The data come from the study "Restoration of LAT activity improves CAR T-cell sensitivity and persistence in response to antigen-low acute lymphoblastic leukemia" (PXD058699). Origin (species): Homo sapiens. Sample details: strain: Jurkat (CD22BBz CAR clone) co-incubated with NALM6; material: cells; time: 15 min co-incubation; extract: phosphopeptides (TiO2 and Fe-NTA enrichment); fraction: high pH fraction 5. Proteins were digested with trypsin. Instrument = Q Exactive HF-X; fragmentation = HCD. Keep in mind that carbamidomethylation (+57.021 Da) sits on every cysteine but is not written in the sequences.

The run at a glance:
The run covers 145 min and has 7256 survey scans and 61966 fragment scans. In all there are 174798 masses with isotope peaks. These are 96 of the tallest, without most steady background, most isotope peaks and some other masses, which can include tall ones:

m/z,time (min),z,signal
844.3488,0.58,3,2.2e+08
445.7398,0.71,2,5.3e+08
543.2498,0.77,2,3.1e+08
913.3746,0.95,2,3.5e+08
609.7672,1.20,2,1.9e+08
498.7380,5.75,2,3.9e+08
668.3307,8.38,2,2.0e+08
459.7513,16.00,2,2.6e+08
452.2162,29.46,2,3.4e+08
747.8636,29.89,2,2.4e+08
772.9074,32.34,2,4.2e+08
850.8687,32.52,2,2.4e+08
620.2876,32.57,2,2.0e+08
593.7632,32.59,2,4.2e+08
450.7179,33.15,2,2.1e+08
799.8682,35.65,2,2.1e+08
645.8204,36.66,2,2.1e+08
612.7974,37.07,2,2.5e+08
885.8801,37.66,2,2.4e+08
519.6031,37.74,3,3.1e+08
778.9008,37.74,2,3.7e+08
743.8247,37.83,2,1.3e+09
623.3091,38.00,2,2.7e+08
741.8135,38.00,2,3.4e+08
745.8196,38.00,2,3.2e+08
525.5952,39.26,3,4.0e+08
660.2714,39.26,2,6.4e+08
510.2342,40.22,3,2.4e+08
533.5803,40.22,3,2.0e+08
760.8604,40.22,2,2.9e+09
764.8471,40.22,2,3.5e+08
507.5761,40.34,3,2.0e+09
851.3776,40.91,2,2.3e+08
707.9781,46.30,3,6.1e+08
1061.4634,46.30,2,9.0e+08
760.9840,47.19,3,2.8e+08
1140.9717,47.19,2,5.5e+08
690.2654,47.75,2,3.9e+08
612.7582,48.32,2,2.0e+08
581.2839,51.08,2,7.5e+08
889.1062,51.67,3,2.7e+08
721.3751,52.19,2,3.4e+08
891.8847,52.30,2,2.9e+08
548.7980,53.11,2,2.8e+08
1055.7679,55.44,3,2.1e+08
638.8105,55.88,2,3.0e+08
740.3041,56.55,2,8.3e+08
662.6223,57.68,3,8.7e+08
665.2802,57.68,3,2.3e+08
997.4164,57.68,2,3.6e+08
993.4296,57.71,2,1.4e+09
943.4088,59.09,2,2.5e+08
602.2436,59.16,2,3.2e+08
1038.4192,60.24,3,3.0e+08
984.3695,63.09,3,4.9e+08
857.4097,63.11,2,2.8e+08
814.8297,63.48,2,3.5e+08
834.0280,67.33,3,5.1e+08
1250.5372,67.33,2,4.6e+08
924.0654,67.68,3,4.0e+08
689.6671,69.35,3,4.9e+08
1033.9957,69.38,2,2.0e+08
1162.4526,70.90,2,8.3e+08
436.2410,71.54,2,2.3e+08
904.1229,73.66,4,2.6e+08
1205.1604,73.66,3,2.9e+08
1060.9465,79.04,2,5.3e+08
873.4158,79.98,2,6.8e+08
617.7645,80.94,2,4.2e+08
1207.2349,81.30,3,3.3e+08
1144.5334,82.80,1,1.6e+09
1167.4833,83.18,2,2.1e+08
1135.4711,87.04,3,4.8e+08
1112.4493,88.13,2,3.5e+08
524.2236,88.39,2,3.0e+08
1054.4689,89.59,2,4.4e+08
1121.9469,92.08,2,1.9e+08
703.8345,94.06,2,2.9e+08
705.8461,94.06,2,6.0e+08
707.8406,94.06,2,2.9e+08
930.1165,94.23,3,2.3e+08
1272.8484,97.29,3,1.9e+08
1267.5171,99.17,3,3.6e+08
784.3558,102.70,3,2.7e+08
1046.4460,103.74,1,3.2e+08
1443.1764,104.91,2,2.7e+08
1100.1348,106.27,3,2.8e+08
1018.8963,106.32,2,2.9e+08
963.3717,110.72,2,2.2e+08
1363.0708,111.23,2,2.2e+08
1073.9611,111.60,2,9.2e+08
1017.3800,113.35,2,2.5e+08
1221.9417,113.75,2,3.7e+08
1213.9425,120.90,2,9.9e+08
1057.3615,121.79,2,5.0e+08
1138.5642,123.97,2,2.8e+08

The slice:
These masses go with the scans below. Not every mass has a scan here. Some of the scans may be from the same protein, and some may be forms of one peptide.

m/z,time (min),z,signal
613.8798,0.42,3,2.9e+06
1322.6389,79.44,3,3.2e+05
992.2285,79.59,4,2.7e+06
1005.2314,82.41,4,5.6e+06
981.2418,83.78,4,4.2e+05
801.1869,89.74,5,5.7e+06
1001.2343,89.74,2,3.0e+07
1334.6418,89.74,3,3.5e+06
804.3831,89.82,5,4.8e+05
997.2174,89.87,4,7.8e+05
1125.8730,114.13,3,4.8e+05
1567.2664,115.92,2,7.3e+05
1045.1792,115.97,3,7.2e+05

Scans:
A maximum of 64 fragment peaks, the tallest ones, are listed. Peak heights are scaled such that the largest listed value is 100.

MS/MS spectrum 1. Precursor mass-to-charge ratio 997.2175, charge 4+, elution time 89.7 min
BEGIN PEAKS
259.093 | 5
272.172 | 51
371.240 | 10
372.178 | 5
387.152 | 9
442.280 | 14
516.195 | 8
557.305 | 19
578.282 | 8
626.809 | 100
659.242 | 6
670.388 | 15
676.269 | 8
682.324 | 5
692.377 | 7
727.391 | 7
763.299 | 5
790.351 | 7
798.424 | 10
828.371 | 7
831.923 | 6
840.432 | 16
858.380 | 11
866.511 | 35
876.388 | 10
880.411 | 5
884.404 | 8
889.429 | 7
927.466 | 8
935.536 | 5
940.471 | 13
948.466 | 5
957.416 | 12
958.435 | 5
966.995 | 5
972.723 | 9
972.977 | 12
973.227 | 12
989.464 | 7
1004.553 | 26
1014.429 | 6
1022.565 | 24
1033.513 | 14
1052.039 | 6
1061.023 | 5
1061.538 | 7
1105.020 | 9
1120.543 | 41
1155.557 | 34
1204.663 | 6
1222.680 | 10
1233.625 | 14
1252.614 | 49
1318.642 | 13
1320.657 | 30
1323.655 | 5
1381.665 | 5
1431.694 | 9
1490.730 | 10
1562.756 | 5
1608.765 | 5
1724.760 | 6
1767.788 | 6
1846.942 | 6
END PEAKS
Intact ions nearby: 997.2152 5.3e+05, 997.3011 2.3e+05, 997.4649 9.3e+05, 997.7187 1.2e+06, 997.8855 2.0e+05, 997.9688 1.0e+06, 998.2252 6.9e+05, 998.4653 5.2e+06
Possible peptides:
#1 NS(+79.97)PVTKT(+79.97)PPRDLPTIPGVTSPSSDEPPMEASQSHLR [0.65]
#2 NS(+79.97)PVT(+79.97)KTPPRDLPTIPGVTSPSSDEPPMEASQSHLR [0.15]
What each peak is (first sequence): 387.152: internal-PSSD, 516.195: internal-PSSDE, 578.282: y10++, 626.809: y11++, 682.324: y12-H2O++, 727.391: y6, 790.351: b7-H3PO4, 798.424: y7, 840.432: b15-H3PO4++, 880.411: b15-H2O++, 884.404: y16++, 889.429: b15++, 927.466: y8, 966.995: b18-H3PO4++, 972.723: prec-H3PO4++++, 972.977: prec-H3PO4++++ iso1, 973.227: prec-H3PO4++++ iso2, 1033.513: y29+++, 1105.020: y21++, 1155.557: y10, 1252.614: y11, 1318.642: b25-H3PO4++, 1381.665: y12, 1767.788: y16

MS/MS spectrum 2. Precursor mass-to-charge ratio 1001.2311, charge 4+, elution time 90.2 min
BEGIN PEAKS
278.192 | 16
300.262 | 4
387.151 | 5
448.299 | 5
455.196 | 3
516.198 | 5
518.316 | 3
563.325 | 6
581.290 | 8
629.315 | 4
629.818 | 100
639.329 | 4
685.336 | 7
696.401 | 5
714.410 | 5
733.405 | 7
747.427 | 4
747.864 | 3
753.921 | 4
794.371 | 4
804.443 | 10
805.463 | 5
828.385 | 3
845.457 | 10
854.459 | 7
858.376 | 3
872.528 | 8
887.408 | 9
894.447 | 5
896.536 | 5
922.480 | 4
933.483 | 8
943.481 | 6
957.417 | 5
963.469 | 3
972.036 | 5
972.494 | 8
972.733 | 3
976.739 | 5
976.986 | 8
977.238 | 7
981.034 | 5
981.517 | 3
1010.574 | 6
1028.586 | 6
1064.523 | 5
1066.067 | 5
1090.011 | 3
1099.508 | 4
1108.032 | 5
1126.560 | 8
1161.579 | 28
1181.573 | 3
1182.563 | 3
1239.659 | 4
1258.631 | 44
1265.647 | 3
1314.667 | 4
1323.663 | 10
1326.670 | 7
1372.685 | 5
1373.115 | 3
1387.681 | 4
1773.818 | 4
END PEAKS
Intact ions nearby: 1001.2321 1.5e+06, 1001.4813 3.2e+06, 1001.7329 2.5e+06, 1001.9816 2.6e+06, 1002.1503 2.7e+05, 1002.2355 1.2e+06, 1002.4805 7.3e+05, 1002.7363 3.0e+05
Possible peptides:
#1 NS(+79.97)PVTK(+4.03)TPPR(+6.02)DLPTIPGVTS(+79.97)PSSDEPPMEASQSHLR(+6.02) [0.50]
#2 NS(+79.97)PVTK(+4.03)TPPR(+6.02)DLPT(+79.97)IPGVTSPSSDEPPMEASQSHLR(+6.02) [0.10]
#3 NS(+79.97)PVTK(+4.03)T(+79.97)PPR(+6.02)DLPTIPGVTSPSSDEPPMEASQSHLR(+6.02) [0.10]
#4 NSPVTK(+4.03)T(+79.97)PPR(+6.02)DLPTIPGVTS(+79.97)PSSDEPPMEASQSHLR(+6.02) [0.05]
What each peak is (first sequence): 387.151: internal-PSSD, 455.196: internal-EPPM, 516.198: internal-PSSDE, 518.316: y4, 581.290: y10++, 629.818: y11++, 685.336: y12-H2O++, 714.410: b7-H3PO4, 733.405: y6, 794.371: b7-H2O, 804.443: y7, 805.463: b15-H3PO4++, 845.457: b15-H2O++, 854.459: b15++, 887.408: y16++, 922.480: b17-H2O++, 933.483: y8, 976.739: prec-H3PO4++++, 976.986: prec-H3PO4++++ iso1, 977.238: prec-H3PO4++++ iso2, 981.034: b18++, 1064.523: y9, 1066.067: b20-H3PO4++, 1161.579: y10, 1258.631: y11, 1323.663: b25-H3PO4++, 1387.681: y12, 1773.818: y16

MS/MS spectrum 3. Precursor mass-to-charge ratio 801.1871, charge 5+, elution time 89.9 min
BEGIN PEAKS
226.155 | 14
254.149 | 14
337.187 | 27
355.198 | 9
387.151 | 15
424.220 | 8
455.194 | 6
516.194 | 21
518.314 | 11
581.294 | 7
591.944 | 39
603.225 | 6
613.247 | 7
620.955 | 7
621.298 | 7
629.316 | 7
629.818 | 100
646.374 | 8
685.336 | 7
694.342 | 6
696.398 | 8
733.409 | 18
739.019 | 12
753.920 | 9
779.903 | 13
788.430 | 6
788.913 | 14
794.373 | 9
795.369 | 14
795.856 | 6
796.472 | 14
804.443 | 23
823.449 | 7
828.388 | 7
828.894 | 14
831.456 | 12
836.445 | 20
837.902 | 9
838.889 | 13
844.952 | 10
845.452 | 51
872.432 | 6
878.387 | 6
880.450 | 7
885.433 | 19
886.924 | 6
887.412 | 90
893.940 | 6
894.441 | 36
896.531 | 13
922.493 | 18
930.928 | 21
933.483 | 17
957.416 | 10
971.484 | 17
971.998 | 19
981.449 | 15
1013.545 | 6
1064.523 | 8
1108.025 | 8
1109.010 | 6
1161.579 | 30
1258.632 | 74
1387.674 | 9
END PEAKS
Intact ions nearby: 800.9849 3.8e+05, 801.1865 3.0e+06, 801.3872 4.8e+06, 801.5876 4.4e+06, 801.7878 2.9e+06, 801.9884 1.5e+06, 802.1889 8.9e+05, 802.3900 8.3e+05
Possible peptides:
#1 NS(+79.97)PVTK(+4.03)T(+79.97)PPR(+6.02)DLPTIPGVTSPSSDEPPMEASQSHLR(+6.02) [0.75]
#2 NS(+79.97)PVT(+79.97)K(+4.03)TPPR(+6.02)DLPTIPGVTSPSSDEPPMEASQSHLR(+6.02) [0.15]
#3 NSPVT(+79.97)K(+4.03)T(+79.97)PPR(+6.02)DLPTIPGVTSPSSDEPPMEASQSHLR(+6.02) [0.05]
What each peak is (first sequence): 254.149: internal-PGV, 355.198: internal-PGVT, 387.151: internal-PSSD, 455.194: internal-EPPM, 516.194: internal-PSSDE, 518.314: y4, 581.294: y10++, 591.944: y16+++, 613.247: internal-PSSDEP, 620.955: y17+++, 629.818: y11++, 646.374: y5, 685.336: y12-H2O++, 694.342: y12++, 733.409: y6, 739.019: y21+++, 788.913: b14-H3PO4++, 794.373: b7-H3PO4, 795.369: y14++, 804.443: y7, 828.894: b14-H2O++, 837.902: b14++, 838.889: y15++, 845.452: b15-H3PO4++, 880.450: y25+++, 885.433: b15-H2O++, 887.412: y16++, 894.441: b15++, 922.493: b17-H3PO4++, 930.928: y17++, 933.483: y8, 971.484: b17++, 981.449: y18++, 1064.523: y9, 1108.025: y21++, 1161.579: y10, 1258.632: y11, 1387.674: y12

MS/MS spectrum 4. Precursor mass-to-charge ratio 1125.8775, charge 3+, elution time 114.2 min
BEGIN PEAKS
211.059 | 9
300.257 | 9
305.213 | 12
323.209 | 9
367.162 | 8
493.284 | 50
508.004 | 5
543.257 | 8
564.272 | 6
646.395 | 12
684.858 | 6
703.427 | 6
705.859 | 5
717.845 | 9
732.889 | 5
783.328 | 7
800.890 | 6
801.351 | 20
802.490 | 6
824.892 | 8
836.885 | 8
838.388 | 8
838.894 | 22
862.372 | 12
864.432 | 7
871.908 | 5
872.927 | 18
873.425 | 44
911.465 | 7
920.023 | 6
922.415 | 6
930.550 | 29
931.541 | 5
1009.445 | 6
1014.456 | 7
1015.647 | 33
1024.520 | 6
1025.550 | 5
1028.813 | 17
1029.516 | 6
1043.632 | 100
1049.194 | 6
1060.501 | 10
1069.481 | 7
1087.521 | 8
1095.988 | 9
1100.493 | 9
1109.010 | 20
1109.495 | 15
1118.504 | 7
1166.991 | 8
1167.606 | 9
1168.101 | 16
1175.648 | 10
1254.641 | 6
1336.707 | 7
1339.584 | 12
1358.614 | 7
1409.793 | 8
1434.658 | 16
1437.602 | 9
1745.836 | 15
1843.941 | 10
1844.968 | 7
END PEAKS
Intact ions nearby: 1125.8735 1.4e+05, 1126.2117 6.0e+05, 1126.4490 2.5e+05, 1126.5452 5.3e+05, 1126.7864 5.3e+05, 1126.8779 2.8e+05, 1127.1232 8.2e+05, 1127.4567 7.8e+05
Possible peptides:
#1 R(+6.02)VVLGDGVQLPPGDYSTT(+79.97)PGGTLFSTT(+79.97)PGGTR(+6.02) [0.25]
#2 R(+6.02)VVLGDGVQLPPGDYSTT(+79.97)PGGTLFS(+79.97)TTPGGTR(+6.02) [0.15]
#3 R(+6.02)VVLGDGVQLPPGDYS(+79.97)TTPGGTLFSTT(+79.97)PGGTR(+6.02) [0.15]
#4 R(+6.02)VVLGDGVQLPPGDYS(+79.97)TTPGGTLFS(+79.97)TTPGGTR(+6.02) [0.10]
What each peak is (first sequence): 367.162: internal-PPGD, 493.284: y5, 646.395: b6, 703.427: b7, 717.845: y14++, 802.490: b8, 862.372: y8, 911.465: y9-H3PO4, 930.550: b9, 1009.445: y9, 1043.632: b10, 1069.481: y21-H3PO4++, 1166.991: y22++, 1336.707: y14-H3PO4, 1409.793: b14, 1434.658: y14, 1843.941: b18-H3PO4

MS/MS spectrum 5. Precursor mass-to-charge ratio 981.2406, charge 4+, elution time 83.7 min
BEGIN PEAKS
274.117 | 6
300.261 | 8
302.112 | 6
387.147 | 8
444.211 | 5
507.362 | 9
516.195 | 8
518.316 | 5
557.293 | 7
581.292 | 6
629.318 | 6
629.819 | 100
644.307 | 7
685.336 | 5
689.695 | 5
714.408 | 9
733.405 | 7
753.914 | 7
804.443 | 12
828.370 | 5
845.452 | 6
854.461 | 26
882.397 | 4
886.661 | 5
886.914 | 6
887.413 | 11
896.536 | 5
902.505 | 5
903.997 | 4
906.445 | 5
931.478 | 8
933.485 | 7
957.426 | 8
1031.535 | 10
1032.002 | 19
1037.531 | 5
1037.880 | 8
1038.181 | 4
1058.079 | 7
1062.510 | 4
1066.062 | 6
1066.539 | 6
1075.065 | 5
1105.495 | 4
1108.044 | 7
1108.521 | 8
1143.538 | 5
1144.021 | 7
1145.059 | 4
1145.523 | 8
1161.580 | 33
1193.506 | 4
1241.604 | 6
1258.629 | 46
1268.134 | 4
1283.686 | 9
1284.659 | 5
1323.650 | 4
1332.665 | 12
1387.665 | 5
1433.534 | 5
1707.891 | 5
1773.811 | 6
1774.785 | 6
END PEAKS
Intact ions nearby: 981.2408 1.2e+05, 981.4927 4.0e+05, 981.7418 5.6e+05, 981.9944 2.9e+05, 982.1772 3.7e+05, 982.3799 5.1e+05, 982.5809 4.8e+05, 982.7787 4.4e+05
Possible peptides:
#1 NS(+79.97)PVTK(+4.03)TPPR(+6.02)DLPTIPGVTSPSSDEPPMEASQSHLR(+6.02) [0.60]
#2 NSPVTK(+4.03)T(+79.97)PPR(+6.02)DLPTIPGVTSPSSDEPPMEASQSHLR(+6.02) [0.20]
#3 NSPVT(+79.97)K(+4.03)TPPR(+6.02)DLPTIPGVTSPSSDEPPMEASQSHLR(+6.02) [0.05]
What each peak is (first sequence): 516.195: internal-PSSDE, 518.316: y4, 581.292: y10++, 629.819: y11++, 685.336: y12-H2O++, 714.408: b7-H3PO4, 733.405: y6, 804.443: y7, 845.452: b15-H2O++, 854.461: b15++, 887.413: y16++, 931.478: b17++, 933.485: y8, 1031.535: b19++, 1037.531: y29+++, 1066.062: b20-H2O++, 1066.539: b20-NH3++, 1075.065: b20++, 1108.044: y21++, 1161.580: y10, 1241.604: y11-NH3, 1258.629: y11, 1268.134: b24++, 1283.686: b25-H3PO4++, 1323.650: b25-H2O++, 1332.665: b25++, 1387.665: y12, 1707.891: b15, 1773.811: y16

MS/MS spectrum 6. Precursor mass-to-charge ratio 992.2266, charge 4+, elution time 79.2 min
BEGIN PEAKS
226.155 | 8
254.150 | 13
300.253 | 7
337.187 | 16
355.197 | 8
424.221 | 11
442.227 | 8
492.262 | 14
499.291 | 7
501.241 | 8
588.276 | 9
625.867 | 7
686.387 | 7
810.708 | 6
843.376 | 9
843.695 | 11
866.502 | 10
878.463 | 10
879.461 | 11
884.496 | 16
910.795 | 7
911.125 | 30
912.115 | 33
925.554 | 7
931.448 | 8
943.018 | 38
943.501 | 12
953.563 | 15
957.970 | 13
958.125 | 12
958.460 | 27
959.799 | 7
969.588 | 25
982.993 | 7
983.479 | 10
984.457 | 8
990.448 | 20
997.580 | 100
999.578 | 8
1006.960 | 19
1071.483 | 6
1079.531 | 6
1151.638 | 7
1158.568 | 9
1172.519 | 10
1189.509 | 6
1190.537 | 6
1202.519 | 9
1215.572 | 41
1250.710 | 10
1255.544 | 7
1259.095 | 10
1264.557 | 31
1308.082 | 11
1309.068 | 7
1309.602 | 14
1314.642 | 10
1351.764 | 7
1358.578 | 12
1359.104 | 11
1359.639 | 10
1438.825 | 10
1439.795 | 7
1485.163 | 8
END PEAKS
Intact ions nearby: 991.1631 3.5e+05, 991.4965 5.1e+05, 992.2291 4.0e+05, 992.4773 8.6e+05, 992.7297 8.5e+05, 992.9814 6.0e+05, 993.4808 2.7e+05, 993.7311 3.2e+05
Possible peptides:
#1 TPPR(+6.02)DLPTIPGVTSPSSDEPPMEASQSHLR(+6.02)NS(+79.97)PEDK(+4.03) [0.65]
#2 TPPR(+6.02)DLPTIPGVTSPSSDEPPMEASQS(+79.97)HLR(+6.02)NSPEDK(+4.03) [0.15]
#3 TPPR(+6.02)DLPTIPGVTSPSSDEPPMEAS(+79.97)QSHLR(+6.02)NSPEDK(+4.03) [0.10]
What each peak is (first sequence): 254.150: internal-PGV, 355.197: internal-PGVT, 442.227: internal-PGVTS, 492.262: y4, 499.291: b9++, 625.867: b12++, 686.387: b6, 843.376: y22+++, 884.496: b8, 957.970: y17-H3PO4++, 969.588: a9, 990.448: y27+++, 997.580: b9, 1006.960: y17++, 1071.483: y18++, 1151.638: b11, 1172.519: y20++, 1215.572: y22-H3PO4++, 1250.710: b12, 1255.544: y22-H2O++, 1259.095: y23-H3PO4++, 1264.557: y22++, 1308.082: y23++, 1309.602: y24-H3PO4++, 1351.764: b13, 1358.578: y24++, 1438.825: b14, 1485.163: y27++

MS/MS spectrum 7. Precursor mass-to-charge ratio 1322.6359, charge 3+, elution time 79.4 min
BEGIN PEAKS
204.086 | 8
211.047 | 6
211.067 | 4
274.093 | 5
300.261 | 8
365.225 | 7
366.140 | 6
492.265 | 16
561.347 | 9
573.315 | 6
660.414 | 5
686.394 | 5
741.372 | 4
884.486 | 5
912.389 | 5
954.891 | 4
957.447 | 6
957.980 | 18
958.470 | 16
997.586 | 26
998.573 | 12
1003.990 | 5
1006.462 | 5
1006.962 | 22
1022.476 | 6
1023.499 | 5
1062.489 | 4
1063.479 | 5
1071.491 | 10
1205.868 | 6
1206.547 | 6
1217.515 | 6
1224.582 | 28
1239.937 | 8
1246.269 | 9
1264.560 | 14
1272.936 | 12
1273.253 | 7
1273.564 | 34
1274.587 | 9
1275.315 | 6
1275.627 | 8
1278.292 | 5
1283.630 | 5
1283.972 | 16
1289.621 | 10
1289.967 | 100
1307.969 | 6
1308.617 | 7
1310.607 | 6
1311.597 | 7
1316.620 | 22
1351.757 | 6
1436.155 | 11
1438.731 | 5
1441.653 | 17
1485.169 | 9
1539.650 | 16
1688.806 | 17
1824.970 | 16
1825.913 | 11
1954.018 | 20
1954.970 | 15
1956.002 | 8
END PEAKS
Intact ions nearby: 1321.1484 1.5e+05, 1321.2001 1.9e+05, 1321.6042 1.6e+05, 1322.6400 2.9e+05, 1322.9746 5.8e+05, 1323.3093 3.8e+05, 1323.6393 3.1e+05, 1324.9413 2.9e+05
Possible peptides:
#1 TPPR(+6.02)DLPTIPGVTSPSSDEPPMEASQSHLR(+6.02)NS(+79.97)PEDK(+4.03) [0.70]
#2 TPPR(+6.02)DLPTIPGVTSPSSDEPPMEASQS(+79.97)HLR(+6.02)NSPEDK(+4.03) [0.15]
#3 TPPR(+6.02)DLPTIPGVTSPSSDEPPMEAS(+79.97)QSHLR(+6.02)NSPEDK(+4.03) [0.05]
What each peak is (first sequence): 492.265: y4, 573.315: b5, 686.394: b6, 884.486: b8, 957.980: y17-H3PO4++, 997.586: b9, 1006.962: y17++, 1022.476: y18-H3PO4++, 1062.489: y18-H2O++, 1071.491: y18++, 1264.560: y22++, 1283.630: b25++, 1289.967: prec-H3PO4+++, 1316.620: prec-H2O+++, 1351.757: b13, 1436.155: y27-H3PO4++, 1485.169: y27++, 1688.806: b32-H3PO4++, 1824.970: b18, 1954.018: b19

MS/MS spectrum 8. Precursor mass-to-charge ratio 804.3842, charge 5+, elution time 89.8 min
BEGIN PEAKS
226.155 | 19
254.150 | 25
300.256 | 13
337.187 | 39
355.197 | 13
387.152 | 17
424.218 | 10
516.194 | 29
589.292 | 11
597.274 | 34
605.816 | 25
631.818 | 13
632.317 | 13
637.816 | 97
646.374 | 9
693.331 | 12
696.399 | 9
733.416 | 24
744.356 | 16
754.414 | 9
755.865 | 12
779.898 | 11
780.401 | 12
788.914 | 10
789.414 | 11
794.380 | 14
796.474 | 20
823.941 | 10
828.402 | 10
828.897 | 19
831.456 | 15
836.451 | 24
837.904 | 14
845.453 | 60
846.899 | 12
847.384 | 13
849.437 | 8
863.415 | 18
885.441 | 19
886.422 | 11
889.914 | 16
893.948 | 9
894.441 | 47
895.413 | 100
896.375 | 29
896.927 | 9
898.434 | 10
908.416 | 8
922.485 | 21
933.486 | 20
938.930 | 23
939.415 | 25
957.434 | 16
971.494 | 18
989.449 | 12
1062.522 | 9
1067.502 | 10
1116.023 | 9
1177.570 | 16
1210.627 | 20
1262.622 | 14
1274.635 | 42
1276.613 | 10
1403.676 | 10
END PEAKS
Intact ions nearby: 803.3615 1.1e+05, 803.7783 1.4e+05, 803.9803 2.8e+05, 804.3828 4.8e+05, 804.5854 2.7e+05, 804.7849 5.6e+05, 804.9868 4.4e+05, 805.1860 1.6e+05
Possible peptides:
#1 NS(+79.97)PVTK(+4.03)T(+79.97)PPR(+6.02)DLPTIPGVTSPSSDEPPM(+15.99)EASQSHLR(+6.02) [0.50]
#2 NS(+79.97)PVT(+79.97)K(+4.03)TPPR(+6.02)DLPTIPGVTSPSSDEPPM(+15.99)EASQSHLR(+6.02) [0.35]
What each peak is (first sequence): 254.150: internal-PGV, 355.197: internal-PGVT, 387.152: internal-PSSD, 516.194: internal-PSSDE, 589.292: y10++, 597.274: y16+++, 605.816: y11-CH4SO++, 637.816: y11++, 646.374: y5, 693.331: b6-H2O, 733.416: y6, 744.356: y21+++, 788.914: b14-H3PO4++, 789.414: b14-H3PO4++ iso1, 794.380: b7-H3PO4, 828.897: b14-H2O++, 837.904: b14++, 845.453: b15-H3PO4++, 846.899: y15++, 863.415: y16-CH4SO++, 885.441: b15-H2O++, 894.441: b15++, 895.413: y16++, 922.485: b17-H3PO4++, 933.486: y8, 938.930: y17++, 971.494: b17++, 989.449: y18++, 1062.522: y9-H2O, 1067.502: y20++, 1116.023: y21++, 1177.570: y10, 1210.627: y11-CH4SO, 1262.622: y24-H2O++, 1274.635: y11, 1403.676: y12

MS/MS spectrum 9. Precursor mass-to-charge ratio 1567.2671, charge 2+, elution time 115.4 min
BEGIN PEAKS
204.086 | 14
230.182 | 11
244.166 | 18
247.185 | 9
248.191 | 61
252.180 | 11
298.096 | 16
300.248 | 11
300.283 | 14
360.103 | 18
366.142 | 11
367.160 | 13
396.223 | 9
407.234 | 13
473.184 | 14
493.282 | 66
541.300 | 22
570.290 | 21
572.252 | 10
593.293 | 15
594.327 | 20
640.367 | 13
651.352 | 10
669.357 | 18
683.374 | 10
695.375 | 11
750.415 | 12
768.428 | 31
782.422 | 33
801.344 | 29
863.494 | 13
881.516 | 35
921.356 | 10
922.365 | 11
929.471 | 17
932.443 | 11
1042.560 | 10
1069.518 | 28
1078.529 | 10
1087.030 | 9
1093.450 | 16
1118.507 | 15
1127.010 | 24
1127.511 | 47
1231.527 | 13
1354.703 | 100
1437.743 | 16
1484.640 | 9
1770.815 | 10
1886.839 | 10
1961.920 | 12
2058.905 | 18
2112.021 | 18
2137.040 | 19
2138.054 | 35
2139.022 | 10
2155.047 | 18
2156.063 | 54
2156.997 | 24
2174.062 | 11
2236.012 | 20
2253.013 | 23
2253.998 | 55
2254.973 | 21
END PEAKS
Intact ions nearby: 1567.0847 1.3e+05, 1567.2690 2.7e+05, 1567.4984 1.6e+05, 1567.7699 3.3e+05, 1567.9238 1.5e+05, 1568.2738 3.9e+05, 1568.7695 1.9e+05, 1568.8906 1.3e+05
Possible peptides:
#1 VVLGDGVQLPPGDYSTT(+79.97)PGGTLFSTTPGGTR(+6.02) [0.90]
What each peak is: 367.160: internal-PPGD, 396.223: y4, 493.282: y5, 541.300: b6, 594.327: y6, 640.367: b7, 695.375: y7, 750.415: b8-H2O, 768.428: b8, 782.422: y8, 863.494: b9-H2O, 881.516: b9, 929.471: y9, 1042.560: y10, 1118.507: y22-NH3++, 1127.010: y22++, 1127.511: y22++ iso1, 1354.703: y14, 1437.743: y15-H3PO4, 1886.839: y18, 2058.905: y20, 2155.047: y22-H3PO4, 2236.012: y22-NH3, 2253.013: y22, 2253.998: y22 iso1

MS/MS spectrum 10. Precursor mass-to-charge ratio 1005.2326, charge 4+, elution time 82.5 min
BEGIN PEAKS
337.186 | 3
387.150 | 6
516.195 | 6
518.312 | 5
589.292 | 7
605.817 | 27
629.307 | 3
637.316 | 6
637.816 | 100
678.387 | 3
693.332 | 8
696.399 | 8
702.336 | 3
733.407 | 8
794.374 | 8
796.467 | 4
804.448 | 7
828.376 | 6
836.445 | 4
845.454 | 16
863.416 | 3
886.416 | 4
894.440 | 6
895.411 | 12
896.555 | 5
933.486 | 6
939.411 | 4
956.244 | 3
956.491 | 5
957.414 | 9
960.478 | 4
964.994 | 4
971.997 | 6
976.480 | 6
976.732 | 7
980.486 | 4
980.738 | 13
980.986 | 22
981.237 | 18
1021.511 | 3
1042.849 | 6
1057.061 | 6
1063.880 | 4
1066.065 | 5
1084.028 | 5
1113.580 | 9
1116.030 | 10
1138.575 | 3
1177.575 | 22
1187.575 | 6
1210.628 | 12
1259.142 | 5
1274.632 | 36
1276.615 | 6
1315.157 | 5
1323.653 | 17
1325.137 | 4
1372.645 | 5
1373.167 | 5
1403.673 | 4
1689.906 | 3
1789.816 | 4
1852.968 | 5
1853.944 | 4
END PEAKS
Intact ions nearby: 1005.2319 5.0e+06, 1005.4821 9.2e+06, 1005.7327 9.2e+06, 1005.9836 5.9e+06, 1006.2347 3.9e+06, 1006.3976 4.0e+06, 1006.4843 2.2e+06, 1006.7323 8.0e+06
Possible peptides:
#1 NS(+79.97)PVTK(+4.03)T(+79.97)PPR(+6.02)DLPTIPGVTSPSSDEPPM(+15.99)EASQSHLR(+6.02) [0.55]
#2 NS(+79.97)PVT(+79.97)K(+4.03)TPPR(+6.02)DLPTIPGVTSPSSDEPPM(+15.99)EASQSHLR(+6.02) [0.30]
What each peak is (first sequence): 387.150: internal-PSSD, 516.195: internal-PSSDE, 518.312: y4, 589.292: y10++, 605.817: y11-CH4SO++, 629.307: y11-NH3++, 637.816: y11++, 693.332: b6-H2O, 702.336: y12++, 733.407: y6, 794.374: b7-H3PO4, 804.448: y7, 845.454: b15-H3PO4++, 863.416: y16-CH4SO++, 886.416: y16-H2O++, 894.440: b15++, 895.411: y16++, 933.486: y8, 980.738: prec-H3PO4++++, 980.986: prec-H3PO4++++ iso1, 981.237: prec-H3PO4++++ iso2, 1042.849: y29+++, 1066.065: b20-H3PO4++, 1084.028: y21-CH4SO++, 1113.580: y10-CH4SO, 1116.030: y21++, 1177.575: y10, 1210.628: y11-CH4SO, 1259.142: b24-H3PO4++, 1274.632: y11, 1323.653: b25-H3PO4++, 1372.645: b25++, 1403.673: y12, 1689.906: b15-H3PO4, 1789.816: y16

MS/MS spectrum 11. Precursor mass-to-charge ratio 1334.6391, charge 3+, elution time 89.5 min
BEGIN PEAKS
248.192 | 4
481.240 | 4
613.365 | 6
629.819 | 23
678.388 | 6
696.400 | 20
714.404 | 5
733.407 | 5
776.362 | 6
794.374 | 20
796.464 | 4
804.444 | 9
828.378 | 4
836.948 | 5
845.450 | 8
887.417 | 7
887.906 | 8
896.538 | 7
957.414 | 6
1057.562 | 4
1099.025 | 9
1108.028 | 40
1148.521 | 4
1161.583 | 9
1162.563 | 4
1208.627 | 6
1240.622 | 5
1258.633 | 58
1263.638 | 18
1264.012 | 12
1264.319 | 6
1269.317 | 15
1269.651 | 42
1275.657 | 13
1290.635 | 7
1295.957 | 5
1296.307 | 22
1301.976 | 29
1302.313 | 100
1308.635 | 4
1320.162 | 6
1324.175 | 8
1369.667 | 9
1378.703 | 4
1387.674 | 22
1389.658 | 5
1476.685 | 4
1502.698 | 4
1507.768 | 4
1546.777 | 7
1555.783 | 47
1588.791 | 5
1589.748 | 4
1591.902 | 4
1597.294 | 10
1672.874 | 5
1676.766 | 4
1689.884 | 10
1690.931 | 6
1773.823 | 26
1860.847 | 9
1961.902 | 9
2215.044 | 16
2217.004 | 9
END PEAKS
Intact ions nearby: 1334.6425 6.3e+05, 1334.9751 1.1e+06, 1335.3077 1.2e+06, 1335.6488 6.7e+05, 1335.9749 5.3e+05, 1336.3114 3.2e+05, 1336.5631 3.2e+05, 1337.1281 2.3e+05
Possible peptides:
#1 NS(+79.97)PVTK(+4.03)T(+79.97)PPR(+6.02)DLPTIPGVTSPSSDEPPMEASQSHLR(+6.02) [0.80]
#2 NSPVT(+79.97)K(+4.03)T(+79.97)PPR(+6.02)DLPTIPGVTSPSSDEPPMEASQSHLR(+6.02) [0.05]
What each peak is (first sequence): 481.240: b5-H3PO4, 613.365: b6-H3PO4, 629.819: y11++, 733.407: y6, 794.374: b7-H3PO4, 804.444: y7, 845.450: b15-H3PO4++, 887.417: y16++, 1099.025: y21-H2O++, 1108.028: y21++, 1161.583: y10, 1240.622: y11-H2O, 1258.633: y11, 1301.976: prec-H3PO4+++, 1302.313: prec-H3PO4+++ iso1, 1320.162: y25++, 1369.667: y12-H2O, 1378.703: b12-H3PO4, 1387.674: y12, 1476.685: b12, 1502.698: y13, 1546.777: y29-H2O++, 1555.783: y29++, 1589.748: y14, 1597.294: y30-H3PO4++, 1676.766: y15, 1689.884: b15-H3PO4, 1773.823: y16, 1860.847: y17, 1961.902: y18, 2215.044: y21

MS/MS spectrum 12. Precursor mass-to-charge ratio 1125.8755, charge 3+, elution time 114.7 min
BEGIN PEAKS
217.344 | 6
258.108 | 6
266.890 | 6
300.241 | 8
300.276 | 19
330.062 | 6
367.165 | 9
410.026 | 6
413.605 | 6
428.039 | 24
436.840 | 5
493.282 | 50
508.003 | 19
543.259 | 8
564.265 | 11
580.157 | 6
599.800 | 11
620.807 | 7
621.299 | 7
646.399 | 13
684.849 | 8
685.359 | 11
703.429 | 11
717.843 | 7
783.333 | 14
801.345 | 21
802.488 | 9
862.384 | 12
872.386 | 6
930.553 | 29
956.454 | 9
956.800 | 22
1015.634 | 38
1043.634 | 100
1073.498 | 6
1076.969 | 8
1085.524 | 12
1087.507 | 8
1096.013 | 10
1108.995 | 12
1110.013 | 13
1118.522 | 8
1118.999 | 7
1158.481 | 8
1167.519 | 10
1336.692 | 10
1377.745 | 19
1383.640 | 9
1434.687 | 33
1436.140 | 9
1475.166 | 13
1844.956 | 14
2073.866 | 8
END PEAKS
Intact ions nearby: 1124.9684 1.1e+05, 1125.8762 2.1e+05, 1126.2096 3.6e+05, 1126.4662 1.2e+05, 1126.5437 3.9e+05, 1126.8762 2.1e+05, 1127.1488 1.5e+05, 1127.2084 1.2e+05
Possible peptides:
#1 R(+6.02)VVLGDGVQLPPGDYSTT(+79.97)PGGTLFSTT(+79.97)PGGTR(+6.02) [0.25]
#2 R(+6.02)VVLGDGVQLPPGDYSTT(+79.97)PGGTLFS(+79.97)TTPGGTR(+6.02) [0.20]
#3 R(+6.02)VVLGDGVQLPPGDYS(+79.97)TTPGGTLFSTT(+79.97)PGGTR(+6.02) [0.15]
#4 R(+6.02)VVLGDGVQLPPGDYS(+79.97)TTPGGTLFS(+79.97)TTPGGTR(+6.02) [0.10]
What each peak is (first sequence): 367.165: internal-PPGD, 493.282: y5, 646.399: b6, 703.429: b7, 717.843: y14++, 802.488: b8, 862.384: y8, 930.553: b9, 1015.634: a10, 1043.634: b10, 1118.522: b22-H2O++, 1158.481: y22-NH3++, 1336.692: y14-H3PO4, 1434.687: y14

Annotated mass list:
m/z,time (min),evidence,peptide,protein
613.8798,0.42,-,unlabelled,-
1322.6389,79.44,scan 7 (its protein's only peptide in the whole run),TPPR(+6.02)DLPTIPGVTSPSSDEPPMEASQSHLR(+6.02)NS(+79.97)PEDK(+4.03) (site uncertain),EIF4EBP1 (rests on one peptide)
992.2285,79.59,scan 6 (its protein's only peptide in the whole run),TPPR(+6.02)DLPTIPGVTSPSSDEPPMEASQSHLR(+6.02)NS(+79.97)PEDK(+4.03) (site uncertain),EIF4EBP1 (rests on one peptide)
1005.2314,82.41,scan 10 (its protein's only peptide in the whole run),NS(+79.97)PVTK(+4.03)T(+79.97)PPR(+6.02)DLPTIPGVTSPSSDEPPM(+15.99)EASQSHLR(+6.02) (uncertain),"EIF4EBP1, if the peptide is right (rests on one peptide)"
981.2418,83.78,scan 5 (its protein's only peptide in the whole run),NS(+79.97)PVTK(+4.03)TPPR(+6.02)DLPTIPGVTSPSSDEPPMEASQSHLR(+6.02) (site uncertain),EIF4EBP1 (rests on one peptide)
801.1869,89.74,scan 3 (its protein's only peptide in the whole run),NS(+79.97)PVTK(+4.03)T(+79.97)PPR(+6.02)DLPTIPGVTSPSSDEPPMEASQSHLR(+6.02) (site uncertain),EIF4EBP1 (rests on one peptide)
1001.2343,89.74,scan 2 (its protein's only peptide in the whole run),NS(+79.97)PVTK(+4.03)TPPR(+6.02)DLPTIPGVTS(+79.97)PSSDEPPMEASQSHLR(+6.02) (only a guess),"EIF4EBP1, if the peptide is right (rests on one peptide)"
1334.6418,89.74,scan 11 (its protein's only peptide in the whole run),NS(+79.97)PVTK(+4.03)T(+79.97)PPR(+6.02)DLPTIPGVTSPSSDEPPMEASQSHLR(+6.02) (site uncertain),EIF4EBP1 (rests on one peptide)
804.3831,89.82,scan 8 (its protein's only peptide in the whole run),NS(+79.97)PVTK(+4.03)T(+79.97)PPR(+6.02)DLPTIPGVTSPSSDEPPM(+15.99)EASQSHLR(+6.02) (site uncertain),EIF4EBP1 (rests on one peptide)
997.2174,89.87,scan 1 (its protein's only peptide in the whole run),NS(+79.97)PVTKT(+79.97)PPRDLPTIPGVTSPSSDEPPMEASQSHLR (uncertain),"EIF4EBP1, if the peptide is right (rests on one peptide)"
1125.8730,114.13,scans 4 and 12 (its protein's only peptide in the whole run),R(+6.02)VVLGDGVQLPPGDYSTT(+79.97)PGGTLFSTT(+79.97)PGGTR(+6.02) (only a guess),"EIF4EBP1, if the peptide is right (rests on one peptide)"
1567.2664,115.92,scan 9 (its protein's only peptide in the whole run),VVLGDGVQLPPGDYSTT(+79.97)PGGTLFSTTPGGTR(+6.02),EIF4EBP1 (rests on one peptide)
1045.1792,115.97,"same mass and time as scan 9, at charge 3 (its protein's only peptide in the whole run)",VVLGDGVQLPPGDYSTT(+79.97)PGGTLFSTTPGGTR(+6.02),EIF4EBP1 (rests on one peptide)

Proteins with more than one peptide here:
- Scans 3, 5, 6, 7, 8, 9 and 11: 3 peptides of Eukaryotic translation initiation factor 4E-binding protein 1 (EIF4EBP1, Q13541). These scans cover residues 21-51 and 64-105 of its 118 residues. Scans 1, 2, 4, 10 and 12 may belong here too.